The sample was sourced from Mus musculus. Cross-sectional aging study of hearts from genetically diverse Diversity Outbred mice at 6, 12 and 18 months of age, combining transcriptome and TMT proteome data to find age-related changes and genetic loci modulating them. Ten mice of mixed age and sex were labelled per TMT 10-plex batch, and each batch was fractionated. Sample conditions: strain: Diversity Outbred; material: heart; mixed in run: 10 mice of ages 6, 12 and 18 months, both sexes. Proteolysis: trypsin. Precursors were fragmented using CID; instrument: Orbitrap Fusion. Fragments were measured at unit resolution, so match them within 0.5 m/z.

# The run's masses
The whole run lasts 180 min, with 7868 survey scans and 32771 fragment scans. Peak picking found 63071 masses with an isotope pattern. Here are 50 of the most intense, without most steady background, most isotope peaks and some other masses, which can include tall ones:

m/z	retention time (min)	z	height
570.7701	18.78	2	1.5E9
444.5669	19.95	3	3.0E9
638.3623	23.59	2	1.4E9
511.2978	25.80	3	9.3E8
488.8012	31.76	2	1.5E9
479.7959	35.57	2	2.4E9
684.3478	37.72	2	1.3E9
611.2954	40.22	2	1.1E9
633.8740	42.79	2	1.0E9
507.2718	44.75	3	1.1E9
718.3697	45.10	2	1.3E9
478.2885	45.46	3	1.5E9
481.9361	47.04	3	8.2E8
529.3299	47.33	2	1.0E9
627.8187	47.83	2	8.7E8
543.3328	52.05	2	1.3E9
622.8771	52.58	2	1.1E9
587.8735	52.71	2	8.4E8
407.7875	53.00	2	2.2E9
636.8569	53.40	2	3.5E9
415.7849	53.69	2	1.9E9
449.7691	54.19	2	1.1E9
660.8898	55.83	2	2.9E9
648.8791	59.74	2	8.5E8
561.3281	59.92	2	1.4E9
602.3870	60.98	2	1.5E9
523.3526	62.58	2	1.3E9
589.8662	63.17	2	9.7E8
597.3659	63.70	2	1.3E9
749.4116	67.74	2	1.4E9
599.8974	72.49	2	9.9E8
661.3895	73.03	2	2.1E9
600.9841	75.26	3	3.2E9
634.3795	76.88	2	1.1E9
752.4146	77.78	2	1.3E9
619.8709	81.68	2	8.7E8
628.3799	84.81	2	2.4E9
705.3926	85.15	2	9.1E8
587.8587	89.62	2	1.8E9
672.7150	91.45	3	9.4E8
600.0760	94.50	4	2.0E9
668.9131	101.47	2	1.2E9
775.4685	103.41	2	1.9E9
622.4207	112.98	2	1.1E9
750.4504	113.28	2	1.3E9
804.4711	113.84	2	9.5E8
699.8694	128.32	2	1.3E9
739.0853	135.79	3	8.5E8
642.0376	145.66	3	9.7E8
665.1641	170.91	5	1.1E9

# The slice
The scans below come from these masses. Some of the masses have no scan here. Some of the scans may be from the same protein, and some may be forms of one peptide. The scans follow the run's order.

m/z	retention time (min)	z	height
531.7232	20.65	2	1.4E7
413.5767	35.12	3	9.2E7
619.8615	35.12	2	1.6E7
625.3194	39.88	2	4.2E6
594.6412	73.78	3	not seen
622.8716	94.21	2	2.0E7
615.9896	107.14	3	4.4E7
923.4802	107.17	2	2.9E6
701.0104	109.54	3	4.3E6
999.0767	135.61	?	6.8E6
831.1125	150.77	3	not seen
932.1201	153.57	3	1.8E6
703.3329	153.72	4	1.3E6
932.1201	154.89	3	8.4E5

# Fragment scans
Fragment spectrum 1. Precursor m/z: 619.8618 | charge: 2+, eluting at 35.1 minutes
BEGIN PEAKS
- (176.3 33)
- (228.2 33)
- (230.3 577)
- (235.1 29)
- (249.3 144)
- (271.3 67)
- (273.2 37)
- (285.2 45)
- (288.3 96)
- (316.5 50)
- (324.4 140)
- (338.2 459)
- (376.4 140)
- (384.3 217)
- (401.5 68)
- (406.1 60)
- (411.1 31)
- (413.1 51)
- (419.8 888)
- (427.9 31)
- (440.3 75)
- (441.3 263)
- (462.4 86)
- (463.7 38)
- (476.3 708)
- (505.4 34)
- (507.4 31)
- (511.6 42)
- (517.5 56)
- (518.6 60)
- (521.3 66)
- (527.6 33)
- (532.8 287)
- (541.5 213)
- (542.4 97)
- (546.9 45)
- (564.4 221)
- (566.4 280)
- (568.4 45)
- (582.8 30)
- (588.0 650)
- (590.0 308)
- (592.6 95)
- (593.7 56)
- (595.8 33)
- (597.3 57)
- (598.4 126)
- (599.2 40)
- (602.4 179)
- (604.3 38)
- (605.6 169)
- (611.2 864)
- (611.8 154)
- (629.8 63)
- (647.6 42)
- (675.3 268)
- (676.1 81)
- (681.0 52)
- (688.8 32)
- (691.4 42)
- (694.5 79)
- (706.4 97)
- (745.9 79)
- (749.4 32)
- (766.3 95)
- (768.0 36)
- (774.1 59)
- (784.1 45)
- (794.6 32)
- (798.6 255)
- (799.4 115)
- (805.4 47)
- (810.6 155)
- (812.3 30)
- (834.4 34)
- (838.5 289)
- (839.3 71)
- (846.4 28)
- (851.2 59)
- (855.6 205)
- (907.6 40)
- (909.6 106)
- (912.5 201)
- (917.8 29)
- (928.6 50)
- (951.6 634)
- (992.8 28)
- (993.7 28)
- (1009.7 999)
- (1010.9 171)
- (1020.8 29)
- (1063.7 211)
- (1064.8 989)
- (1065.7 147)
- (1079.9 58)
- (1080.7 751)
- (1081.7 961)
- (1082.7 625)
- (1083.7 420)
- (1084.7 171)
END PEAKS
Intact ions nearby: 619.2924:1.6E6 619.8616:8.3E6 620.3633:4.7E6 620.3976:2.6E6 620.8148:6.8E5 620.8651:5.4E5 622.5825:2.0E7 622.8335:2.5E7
Peptide matches:
  [TMT6plex]-PGGPHYILR (prob. 99%)
Matched peaks:
- 288.3: y2
- 401.5: y3
- 564.4: y4
- 798.6: y6
- 855.6: y7
- 912.5: y8
- 384.3: b2
- 441.3: b3
- 675.3: b5
- 338.2: b5(2+)
- 838.5: b6
- 419.8: b6(2+)
- 951.6: b7
- 476.3: b7(2+)
- 1064.8: b8
- 532.8: b8(2+)
- 271.3: y2-17
- 611.2: p-18(2+)
- 799.4: y6 13C
- 1065.7: b8 13C

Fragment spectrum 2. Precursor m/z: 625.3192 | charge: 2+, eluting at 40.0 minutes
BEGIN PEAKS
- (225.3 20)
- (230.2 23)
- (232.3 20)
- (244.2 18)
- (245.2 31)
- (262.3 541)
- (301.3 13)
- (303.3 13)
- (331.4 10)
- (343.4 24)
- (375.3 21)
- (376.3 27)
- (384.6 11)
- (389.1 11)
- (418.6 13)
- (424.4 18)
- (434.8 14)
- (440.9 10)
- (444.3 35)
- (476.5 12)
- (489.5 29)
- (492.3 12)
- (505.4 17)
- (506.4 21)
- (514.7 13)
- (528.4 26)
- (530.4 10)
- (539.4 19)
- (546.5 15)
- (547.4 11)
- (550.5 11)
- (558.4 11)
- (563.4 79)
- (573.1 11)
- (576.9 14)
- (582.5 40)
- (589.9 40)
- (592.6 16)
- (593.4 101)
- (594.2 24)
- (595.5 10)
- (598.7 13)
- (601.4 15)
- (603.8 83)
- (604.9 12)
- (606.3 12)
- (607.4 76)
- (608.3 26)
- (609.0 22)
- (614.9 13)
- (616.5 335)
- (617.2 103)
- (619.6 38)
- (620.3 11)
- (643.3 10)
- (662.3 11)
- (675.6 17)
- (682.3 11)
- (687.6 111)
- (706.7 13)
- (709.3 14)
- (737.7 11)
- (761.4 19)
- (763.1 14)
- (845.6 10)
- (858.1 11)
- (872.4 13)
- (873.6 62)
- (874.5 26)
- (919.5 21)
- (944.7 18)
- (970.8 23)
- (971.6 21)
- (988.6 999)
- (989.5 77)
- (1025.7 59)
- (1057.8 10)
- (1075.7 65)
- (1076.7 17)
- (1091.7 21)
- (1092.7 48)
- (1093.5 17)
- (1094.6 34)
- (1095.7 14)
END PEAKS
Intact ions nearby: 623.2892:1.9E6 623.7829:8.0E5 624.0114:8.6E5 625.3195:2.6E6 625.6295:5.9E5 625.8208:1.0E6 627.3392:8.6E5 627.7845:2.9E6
Peptide matches:
  [TMT6plex]-TLNEWDSR (prob. 80%)
Matched peaks:
- 262.3: y2
- 563.4: y4
- 919.5: y7
- 444.3: b2
- 687.6: b4
- 873.6: b5
- 988.6: b6
- 1075.7: b7
- 245.2: y2-17
- 970.8: b6-18
- 616.5: p-18(2+)
- 874.5: b5 13C
- 989.5: b6 13C
- 1076.7: b7 13C

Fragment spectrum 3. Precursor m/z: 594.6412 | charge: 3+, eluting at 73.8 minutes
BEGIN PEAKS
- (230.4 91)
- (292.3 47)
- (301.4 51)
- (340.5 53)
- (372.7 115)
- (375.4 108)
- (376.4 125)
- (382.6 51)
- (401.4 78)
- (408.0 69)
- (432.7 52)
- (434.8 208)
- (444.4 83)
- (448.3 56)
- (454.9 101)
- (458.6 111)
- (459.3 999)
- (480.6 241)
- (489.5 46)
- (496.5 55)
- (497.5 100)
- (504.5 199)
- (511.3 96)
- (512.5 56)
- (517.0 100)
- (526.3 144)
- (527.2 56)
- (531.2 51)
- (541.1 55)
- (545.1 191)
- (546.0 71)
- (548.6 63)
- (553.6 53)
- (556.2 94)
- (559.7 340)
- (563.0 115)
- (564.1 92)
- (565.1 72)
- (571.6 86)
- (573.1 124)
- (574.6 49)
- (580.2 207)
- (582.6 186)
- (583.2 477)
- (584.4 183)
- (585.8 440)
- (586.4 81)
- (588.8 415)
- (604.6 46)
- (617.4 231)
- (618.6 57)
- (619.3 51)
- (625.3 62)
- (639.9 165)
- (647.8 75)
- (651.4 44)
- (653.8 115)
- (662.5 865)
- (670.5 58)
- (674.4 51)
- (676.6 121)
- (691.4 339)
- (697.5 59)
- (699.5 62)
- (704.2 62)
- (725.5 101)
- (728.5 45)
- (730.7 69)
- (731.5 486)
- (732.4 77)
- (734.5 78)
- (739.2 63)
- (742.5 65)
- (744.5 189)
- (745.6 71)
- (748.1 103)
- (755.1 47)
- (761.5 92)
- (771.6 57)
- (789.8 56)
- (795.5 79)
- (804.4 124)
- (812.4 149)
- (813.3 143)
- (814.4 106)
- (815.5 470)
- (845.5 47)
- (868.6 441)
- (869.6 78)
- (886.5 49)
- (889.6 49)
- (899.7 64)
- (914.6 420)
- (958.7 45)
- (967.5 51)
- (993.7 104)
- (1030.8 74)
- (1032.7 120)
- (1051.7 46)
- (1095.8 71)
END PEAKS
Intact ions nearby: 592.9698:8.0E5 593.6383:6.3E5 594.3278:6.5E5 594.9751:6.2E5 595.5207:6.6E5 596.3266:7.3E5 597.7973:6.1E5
Peptide matches:
  [TMT6plex]-NDPMGAVHNIESLR (prob. 99%)
Matched peaks:
- 375.4: y3
- 504.5: y4
- 617.4: y5
- 731.5: y6
- 868.6: y7
- 434.8: y7(2+)
- 1095.8: y10
- 548.6: y10(2+)
- 662.5: y12(2+)
- 480.6: y13(3+)
- 459.3: b2
- 744.5: b5
- 815.5: b6
- 914.6: b7
- 1051.7: b8
- 526.3: b8(2+)
- 583.2: b9(2+)
- 639.9: b10(2+)
- 748.1: b12(2+)
- 804.4: b13(2+)
- 588.8: p-18(3+)
- 618.6: y5 13C
- 732.4: y6 13C
- 745.6: b5 13C
- 869.6: y7 13C

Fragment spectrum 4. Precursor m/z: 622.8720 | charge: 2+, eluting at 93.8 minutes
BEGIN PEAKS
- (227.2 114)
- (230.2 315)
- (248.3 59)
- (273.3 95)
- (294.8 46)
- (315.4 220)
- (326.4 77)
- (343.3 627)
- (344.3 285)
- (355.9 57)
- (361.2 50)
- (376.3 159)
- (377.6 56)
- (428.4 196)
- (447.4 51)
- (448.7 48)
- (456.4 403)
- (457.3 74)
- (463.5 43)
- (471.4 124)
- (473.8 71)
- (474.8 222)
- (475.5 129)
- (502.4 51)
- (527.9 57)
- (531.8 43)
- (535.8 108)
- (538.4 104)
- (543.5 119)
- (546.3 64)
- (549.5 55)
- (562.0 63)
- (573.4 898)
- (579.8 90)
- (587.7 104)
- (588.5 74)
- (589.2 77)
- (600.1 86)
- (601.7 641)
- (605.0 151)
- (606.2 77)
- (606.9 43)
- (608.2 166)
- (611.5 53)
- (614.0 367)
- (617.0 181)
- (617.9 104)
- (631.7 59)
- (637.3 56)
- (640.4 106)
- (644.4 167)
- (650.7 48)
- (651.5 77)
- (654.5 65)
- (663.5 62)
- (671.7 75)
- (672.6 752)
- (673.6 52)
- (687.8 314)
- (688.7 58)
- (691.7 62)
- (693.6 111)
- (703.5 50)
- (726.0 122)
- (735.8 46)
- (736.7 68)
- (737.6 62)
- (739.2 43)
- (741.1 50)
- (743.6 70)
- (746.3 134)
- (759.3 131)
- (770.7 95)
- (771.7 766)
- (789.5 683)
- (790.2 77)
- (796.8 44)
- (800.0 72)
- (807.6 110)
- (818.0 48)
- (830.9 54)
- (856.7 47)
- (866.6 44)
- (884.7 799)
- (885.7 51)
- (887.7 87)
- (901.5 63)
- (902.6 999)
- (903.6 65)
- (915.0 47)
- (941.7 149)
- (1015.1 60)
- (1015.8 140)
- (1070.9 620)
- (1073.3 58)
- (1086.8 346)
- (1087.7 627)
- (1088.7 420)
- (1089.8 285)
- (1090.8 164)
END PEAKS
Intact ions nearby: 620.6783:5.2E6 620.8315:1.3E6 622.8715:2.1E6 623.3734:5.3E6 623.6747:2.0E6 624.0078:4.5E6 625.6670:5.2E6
Peptide matches:
  [TMT6plex]-LISEVIGER (prob. 99%)
Matched peaks:
- 361.2: y3
- 573.4: y5
- 789.5: y7
- 902.6: y8
- 343.3: b1
- 456.4: b2
- 543.5: b3
- 672.6: b4
- 771.7: b5
- 884.7: b6
- 941.7: b7
- 1070.9: b8
- 654.5: b4-18
- 866.6: b6-18
- 315.4: a1
- 428.4: a2
- 614.0: p-18(2+)
- 673.6: b4 13C
- 903.6: y8 13C

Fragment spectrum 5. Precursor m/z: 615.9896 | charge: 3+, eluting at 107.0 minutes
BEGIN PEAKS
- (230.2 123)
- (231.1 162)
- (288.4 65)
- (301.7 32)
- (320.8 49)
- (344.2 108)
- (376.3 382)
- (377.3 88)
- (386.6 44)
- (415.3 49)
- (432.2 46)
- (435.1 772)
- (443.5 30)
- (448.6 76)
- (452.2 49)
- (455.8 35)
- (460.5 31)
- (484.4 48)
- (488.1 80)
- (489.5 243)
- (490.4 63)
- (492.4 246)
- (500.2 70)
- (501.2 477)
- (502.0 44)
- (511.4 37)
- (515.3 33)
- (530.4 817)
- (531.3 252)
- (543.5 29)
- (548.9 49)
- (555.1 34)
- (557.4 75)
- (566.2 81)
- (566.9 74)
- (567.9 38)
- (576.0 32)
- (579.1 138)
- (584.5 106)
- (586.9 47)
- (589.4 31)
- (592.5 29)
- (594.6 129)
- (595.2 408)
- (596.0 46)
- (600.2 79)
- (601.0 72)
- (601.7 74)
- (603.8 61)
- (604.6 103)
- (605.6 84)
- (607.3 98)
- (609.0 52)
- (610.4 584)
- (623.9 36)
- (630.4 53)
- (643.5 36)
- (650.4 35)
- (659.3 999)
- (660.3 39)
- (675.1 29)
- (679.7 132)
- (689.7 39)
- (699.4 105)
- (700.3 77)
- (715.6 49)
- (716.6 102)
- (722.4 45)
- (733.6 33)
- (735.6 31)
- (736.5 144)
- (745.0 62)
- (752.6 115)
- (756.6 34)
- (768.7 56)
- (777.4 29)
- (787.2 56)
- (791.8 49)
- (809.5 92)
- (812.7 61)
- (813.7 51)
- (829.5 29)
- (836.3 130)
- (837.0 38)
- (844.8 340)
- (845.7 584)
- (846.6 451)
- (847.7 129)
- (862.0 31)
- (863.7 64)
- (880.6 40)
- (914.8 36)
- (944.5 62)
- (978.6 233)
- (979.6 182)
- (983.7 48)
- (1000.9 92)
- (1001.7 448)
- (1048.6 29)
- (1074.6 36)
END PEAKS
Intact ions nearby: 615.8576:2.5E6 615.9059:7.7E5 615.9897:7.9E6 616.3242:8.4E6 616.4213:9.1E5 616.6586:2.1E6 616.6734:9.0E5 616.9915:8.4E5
Peptide matches:
  [TMT6plex]-NADGYIDLDELK[TMT6plex] with a sodium ion in place of a proton (+21.982 Da) (unlocalised) (prob. 90%)
Matched peaks:
- 376.3: y1
- 489.5: y2
- 435.1: y5(2+)
- 983.7: y6
- 492.4: y6(2+)
- 659.3: y9(2+)
- 716.6: y10(2+)
- 344.2: b1
- 415.3: b2
- 530.4: b3
- 978.6: b7
- 679.7: b10(2+)
- 595.2: b9-18(2+)
- 610.4: p-18(3+)
- 377.3: y1 13C
- 490.4: y2 13C
- 531.3: b3 13C
- 979.6: b7 13C

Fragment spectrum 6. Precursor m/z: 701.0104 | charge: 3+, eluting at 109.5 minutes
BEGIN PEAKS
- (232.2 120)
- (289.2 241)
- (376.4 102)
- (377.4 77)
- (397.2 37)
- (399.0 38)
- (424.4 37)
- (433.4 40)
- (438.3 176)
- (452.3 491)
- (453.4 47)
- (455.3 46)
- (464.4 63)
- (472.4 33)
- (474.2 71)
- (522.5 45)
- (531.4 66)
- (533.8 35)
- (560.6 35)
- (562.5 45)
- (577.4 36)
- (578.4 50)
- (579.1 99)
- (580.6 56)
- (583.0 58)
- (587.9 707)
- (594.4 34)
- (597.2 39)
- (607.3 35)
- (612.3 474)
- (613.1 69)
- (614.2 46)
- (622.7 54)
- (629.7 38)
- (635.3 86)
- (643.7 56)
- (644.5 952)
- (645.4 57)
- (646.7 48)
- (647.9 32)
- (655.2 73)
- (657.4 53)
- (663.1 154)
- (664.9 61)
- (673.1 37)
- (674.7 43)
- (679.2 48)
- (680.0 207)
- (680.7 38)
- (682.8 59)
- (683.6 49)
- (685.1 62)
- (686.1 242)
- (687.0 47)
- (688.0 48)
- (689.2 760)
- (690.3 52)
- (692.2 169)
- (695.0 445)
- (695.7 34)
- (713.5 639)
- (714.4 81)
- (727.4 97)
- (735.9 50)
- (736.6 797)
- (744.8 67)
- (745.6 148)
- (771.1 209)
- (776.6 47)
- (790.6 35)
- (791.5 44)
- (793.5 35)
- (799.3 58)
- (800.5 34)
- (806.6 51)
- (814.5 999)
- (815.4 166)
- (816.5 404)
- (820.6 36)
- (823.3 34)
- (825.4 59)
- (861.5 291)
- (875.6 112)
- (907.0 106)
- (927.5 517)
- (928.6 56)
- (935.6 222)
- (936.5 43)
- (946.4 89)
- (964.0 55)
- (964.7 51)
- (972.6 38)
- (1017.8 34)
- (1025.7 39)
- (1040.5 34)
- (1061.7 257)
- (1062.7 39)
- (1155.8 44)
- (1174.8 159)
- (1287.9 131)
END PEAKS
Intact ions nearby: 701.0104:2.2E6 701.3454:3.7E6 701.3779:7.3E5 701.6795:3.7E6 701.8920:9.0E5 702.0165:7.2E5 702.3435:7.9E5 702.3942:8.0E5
Peptide matches:
  [TMT6plex]-LESC[Carbamidomethyl]GVADLITTC[Carbamidomethyl]YGGR (prob. 99%)
Matched peaks:
- 232.2: y2
- 289.2: y3
- 452.3: y4
- 612.3: y5
- 713.5: y6
- 814.5: y7
- 927.5: y8
- 464.4: y8(2+)
- 1040.5: y9
- 578.4: y10(2+)
- 692.2: y13(2+)
- 472.4: b2
- 776.6: b5
- 875.6: b6
- 438.3: b6(2+)
- 946.4: b7
- 1061.7: b8
- 1174.8: b9
- 587.9: b9(2+)
- 1287.9: b10
- 644.5: b10(2+)
- 695.0: b11(2+)
- 745.6: b12(2+)
- 907.0: b14(2+)
- 935.6: b15(2+)
- 686.1: b11-18(2+)
- 736.6: b12-18(2+)
- 816.5: b13-18(2+)
- 453.4: y4 13C
- 613.1: y5 13C
- 714.4: y6 13C
- 1062.7: b8 13C

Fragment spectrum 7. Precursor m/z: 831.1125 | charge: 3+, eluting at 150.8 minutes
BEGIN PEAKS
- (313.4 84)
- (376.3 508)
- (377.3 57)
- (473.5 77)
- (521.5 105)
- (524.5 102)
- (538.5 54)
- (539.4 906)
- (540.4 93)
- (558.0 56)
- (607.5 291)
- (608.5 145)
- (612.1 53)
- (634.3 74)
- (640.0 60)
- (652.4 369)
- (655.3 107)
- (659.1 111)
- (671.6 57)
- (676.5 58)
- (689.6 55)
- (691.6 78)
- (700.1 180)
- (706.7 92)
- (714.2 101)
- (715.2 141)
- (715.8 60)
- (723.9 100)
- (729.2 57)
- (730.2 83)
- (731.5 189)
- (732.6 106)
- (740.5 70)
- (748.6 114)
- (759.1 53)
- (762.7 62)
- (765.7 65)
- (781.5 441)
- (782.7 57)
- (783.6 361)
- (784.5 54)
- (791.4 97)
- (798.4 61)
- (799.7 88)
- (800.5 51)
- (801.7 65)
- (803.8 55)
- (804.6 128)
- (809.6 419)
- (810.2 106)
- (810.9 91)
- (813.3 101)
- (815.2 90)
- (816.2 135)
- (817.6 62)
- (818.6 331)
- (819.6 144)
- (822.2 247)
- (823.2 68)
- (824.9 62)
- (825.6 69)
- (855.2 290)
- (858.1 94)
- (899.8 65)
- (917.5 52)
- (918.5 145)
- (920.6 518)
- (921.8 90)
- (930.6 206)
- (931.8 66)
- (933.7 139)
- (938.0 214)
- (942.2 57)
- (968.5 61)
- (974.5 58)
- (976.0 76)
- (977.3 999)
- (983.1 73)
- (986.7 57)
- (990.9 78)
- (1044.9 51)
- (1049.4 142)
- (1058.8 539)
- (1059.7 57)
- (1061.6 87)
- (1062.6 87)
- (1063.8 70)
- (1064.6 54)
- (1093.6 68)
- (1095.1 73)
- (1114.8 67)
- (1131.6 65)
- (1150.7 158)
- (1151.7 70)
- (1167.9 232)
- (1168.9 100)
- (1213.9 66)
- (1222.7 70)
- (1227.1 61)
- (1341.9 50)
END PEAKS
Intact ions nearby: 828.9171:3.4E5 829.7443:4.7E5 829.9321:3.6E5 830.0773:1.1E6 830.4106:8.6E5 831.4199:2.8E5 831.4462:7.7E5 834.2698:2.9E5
Peptide matches:
  [TMT6plex]-ATSEISPAQVQGYFMLYK[TMT6plex] (prob. 99%)
Matched peaks:
- 376.3: y1
- 539.4: y2
- 652.4: y3
- 783.6: y4
- 930.6: y5
- 1093.6: y6
- 1150.7: y7
- 689.6: y9(2+)
- 731.5: b5
- 818.6: b6
- 986.7: b8
- 1114.8: b9
- 558.0: b9(2+)
- 607.5: b10(2+)
- 1341.9: b11
- 671.6: b11(2+)
- 700.1: b12(2+)
- 781.5: b13(2+)
- 855.2: b14(2+)
- 920.6: b15(2+)
- 977.3: b16(2+)
- 1058.8: b17(2+)
- 377.3: y1 13C
- 540.4: y2 13C
- 732.6: b5 13C
- 784.5: y4 13C
- 819.6: b6 13C
- 931.8: y5 13C
- 1151.7: y7 13C

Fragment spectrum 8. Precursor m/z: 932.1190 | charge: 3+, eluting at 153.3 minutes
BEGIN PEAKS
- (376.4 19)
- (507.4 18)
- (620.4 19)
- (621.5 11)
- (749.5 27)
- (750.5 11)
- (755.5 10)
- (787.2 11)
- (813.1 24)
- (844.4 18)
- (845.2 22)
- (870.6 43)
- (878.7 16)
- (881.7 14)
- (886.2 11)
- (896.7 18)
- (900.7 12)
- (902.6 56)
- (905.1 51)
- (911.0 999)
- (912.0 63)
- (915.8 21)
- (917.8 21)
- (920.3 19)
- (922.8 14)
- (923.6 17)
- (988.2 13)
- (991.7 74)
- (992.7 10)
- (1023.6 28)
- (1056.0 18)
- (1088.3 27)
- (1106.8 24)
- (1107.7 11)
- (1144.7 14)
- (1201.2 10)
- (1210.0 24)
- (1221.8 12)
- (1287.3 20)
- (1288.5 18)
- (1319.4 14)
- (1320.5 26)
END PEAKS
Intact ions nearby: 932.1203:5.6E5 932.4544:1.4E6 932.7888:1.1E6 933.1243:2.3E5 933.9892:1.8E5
Peptide matches:
  [TMT6plex]-MM[Oxidation]LQATGETITEDDIEELMK[TMT6plex] plus a sodium ion in place of a proton (+21.982 Da), site not determined (prob. 20%)
  [TMT6plex]-M[Oxidation]MLQATGETITEDDIEELMK[TMT6plex] with a sodium ion in place of a proton (+21.982 Da) (unlocalised) (prob. 15%)
Matched peaks (best match):
- 991.7: y6
- 1106.8: y7
- 902.6: b14(2+)
- 992.7: y6 13C

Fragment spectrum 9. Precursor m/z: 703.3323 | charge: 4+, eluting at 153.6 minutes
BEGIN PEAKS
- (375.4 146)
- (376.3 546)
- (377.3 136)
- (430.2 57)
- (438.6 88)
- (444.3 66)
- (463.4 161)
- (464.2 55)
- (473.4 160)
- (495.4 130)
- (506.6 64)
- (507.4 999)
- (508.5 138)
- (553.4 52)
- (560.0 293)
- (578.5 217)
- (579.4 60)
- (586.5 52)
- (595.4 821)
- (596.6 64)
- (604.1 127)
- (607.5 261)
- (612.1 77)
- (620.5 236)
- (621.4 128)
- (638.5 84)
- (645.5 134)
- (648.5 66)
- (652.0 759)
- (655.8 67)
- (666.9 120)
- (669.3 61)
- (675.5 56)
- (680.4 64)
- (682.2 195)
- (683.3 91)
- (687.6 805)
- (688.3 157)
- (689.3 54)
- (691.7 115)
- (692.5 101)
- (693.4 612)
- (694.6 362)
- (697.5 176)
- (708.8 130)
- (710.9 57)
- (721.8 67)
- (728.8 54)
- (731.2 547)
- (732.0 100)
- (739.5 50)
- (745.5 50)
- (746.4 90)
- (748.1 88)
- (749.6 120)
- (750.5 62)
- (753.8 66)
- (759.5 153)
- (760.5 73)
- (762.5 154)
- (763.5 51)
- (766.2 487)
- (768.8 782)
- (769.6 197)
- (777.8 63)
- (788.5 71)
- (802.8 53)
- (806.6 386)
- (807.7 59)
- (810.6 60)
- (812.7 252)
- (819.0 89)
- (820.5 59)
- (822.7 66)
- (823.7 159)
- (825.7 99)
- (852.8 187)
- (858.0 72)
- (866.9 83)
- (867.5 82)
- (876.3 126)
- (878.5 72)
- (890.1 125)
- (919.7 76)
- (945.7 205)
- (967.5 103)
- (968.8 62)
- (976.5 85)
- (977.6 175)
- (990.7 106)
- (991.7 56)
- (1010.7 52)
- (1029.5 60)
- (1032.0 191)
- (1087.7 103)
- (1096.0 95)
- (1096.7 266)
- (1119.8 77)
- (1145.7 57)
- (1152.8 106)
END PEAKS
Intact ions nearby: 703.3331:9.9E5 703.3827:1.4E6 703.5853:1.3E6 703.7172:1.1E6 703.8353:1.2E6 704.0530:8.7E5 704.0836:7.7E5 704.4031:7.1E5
Peptide matches:
  [TMT6plex]-M[Oxidation]MLQATGETITEDDIEELMK[TMT6plex] plus a calcium ion in place of two protons (+37.947 Da), site not determined (prob. 60%)
  [TMT6plex]-MM[Oxidation]LQATGETITEDDIEELMK[TMT6plex] with a calcium ion in place of two protons (+37.947 Da); the site is not settled (prob. 30%)
Matched peaks (best match):
- 376.3: y1
- 507.4: y2
- 620.5: y3
- 878.5: y5
- 745.5: y10(2+)
- 945.7: y14(2+)
- 820.5: b5
- 375.4: y4(2+) or b4(2+)
- 749.6: y4 or b4
- 852.8: y12(2+) or b13(2+)
- 1096.0: b17(2+) or y17(2+)

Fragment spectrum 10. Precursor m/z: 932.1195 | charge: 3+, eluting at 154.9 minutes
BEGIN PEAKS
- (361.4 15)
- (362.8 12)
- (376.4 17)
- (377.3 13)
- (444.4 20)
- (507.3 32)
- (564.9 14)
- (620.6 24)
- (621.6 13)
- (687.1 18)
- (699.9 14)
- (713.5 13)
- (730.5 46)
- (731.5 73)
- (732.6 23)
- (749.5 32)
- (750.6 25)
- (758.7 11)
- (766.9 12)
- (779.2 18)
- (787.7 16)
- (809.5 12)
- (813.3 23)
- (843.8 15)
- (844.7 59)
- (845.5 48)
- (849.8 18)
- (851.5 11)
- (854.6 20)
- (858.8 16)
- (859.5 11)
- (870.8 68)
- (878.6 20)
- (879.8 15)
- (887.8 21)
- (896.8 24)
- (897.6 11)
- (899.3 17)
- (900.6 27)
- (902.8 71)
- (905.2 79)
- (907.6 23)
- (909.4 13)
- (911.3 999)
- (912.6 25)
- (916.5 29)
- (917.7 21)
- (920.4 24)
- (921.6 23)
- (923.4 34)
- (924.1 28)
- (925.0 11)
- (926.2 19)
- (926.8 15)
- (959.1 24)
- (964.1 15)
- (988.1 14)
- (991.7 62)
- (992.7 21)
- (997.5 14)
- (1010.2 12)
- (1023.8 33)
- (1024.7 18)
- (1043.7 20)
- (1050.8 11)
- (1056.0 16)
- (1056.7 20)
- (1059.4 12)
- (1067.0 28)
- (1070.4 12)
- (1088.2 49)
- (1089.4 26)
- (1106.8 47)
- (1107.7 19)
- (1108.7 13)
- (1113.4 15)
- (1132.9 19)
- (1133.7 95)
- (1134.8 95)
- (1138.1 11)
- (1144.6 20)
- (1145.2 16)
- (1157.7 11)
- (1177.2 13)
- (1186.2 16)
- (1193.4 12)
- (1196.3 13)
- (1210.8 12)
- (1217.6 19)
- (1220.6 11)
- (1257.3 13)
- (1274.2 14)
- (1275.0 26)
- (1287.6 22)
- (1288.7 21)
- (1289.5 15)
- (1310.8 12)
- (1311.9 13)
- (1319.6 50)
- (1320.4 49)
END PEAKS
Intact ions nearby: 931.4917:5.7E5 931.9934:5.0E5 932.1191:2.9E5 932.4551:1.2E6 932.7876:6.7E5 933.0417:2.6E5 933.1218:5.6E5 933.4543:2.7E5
Peptide matches:
  [TMT6plex]-M[Oxidation]MLQATGETITEDDIEELMK[TMT6plex] + a sodium ion in place of a proton (+21.982 Da) (site open) (prob. 45%)
  [TMT6plex]-MM[Oxidation]LQATGETITEDDIEELMK[TMT6plex], carrying a sodium ion in place of a proton (+21.982 Da) at an undetermined site (prob. 45%)
Matched peaks (best match):
- 507.3: y2
- 620.6: y3
- 991.7: y6
- 1106.8: y7
- 844.7: y12(2+)
- 959.1: b15(2+)
- 621.6: y3 13C
- 992.7: y6 13C
- 1107.7: y7 13C

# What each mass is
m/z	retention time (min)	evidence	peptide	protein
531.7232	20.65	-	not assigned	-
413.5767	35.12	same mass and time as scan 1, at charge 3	[TMT6plex]-PGGPHYILR	Aldh4a1
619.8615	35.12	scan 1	[TMT6plex]-PGGPHYILR	Aldh4a1
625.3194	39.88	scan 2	[TMT6plex]-TLNEWDSR (uncertain)	Eif3d, if the peptide is right
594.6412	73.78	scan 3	[TMT6plex]-NDPMGAVHNIESLR	Bcs1l
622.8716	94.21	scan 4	[TMT6plex]-LISEVIGER	Gpd1
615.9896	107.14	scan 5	[TMT6plex]-NADGYIDLDELK[TMT6plex] + a sodium ion in place of a proton (+21.982 Da) (site open)	Tnnc1
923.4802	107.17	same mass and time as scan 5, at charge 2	[TMT6plex]-NADGYIDLDELK[TMT6plex] plus a sodium ion in place of a proton (+21.982 Da), site not determined	Tnnc1
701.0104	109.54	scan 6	[TMT6plex]-LESC[Carbamidomethyl]GVADLITTC[Carbamidomethyl]YGGR	Gpd1 (or a close relative)
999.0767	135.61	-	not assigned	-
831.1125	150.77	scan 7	[TMT6plex]-ATSEISPAQVQGYFMLYK[TMT6plex]	Bcs1l
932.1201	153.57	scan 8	[TMT6plex]-MM[Oxidation]LQATGETITEDDIEELMK[TMT6plex] plus a sodium ion in place of a proton (+21.982 Da), site not determined (only a guess)	Tnnc1, if the peptide is right
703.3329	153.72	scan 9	[TMT6plex]-M[Oxidation]MLQATGETITEDDIEELMK[TMT6plex] with a calcium ion in place of two protons (+37.947 Da) (unlocalised) (site uncertain)	Tnnc1
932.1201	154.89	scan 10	[TMT6plex]-M[Oxidation]MLQATGETITEDDIEELMK[TMT6plex] plus a sodium ion in place of a proton (+21.982 Da), site not determined (site uncertain)	Tnnc1

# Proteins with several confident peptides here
- Scans 3 and 7: 2 peptides of Mitochondrial chaperone BCS1 (Bcs1l, Q9CZP5). These scans cover residues 387-418 of its 418 residues.
- Scans 4 and 6: 2 peptides of Glycerol-3-phosphate dehydrogenase [NAD(+)], cytoplasmic (Gpd1, P13707). These scans cover residues 131-139 and 253-269 of its 349 residues. 1 of the peptides could also come from a close relative.
- Scans 5, 9 and 10: 2 peptides of Troponin C, slow skeletal and cardiac muscles (Tnnc1, P19123). These scans cover residues 107-138 of its 161 residues. Scan 8 may belong here too.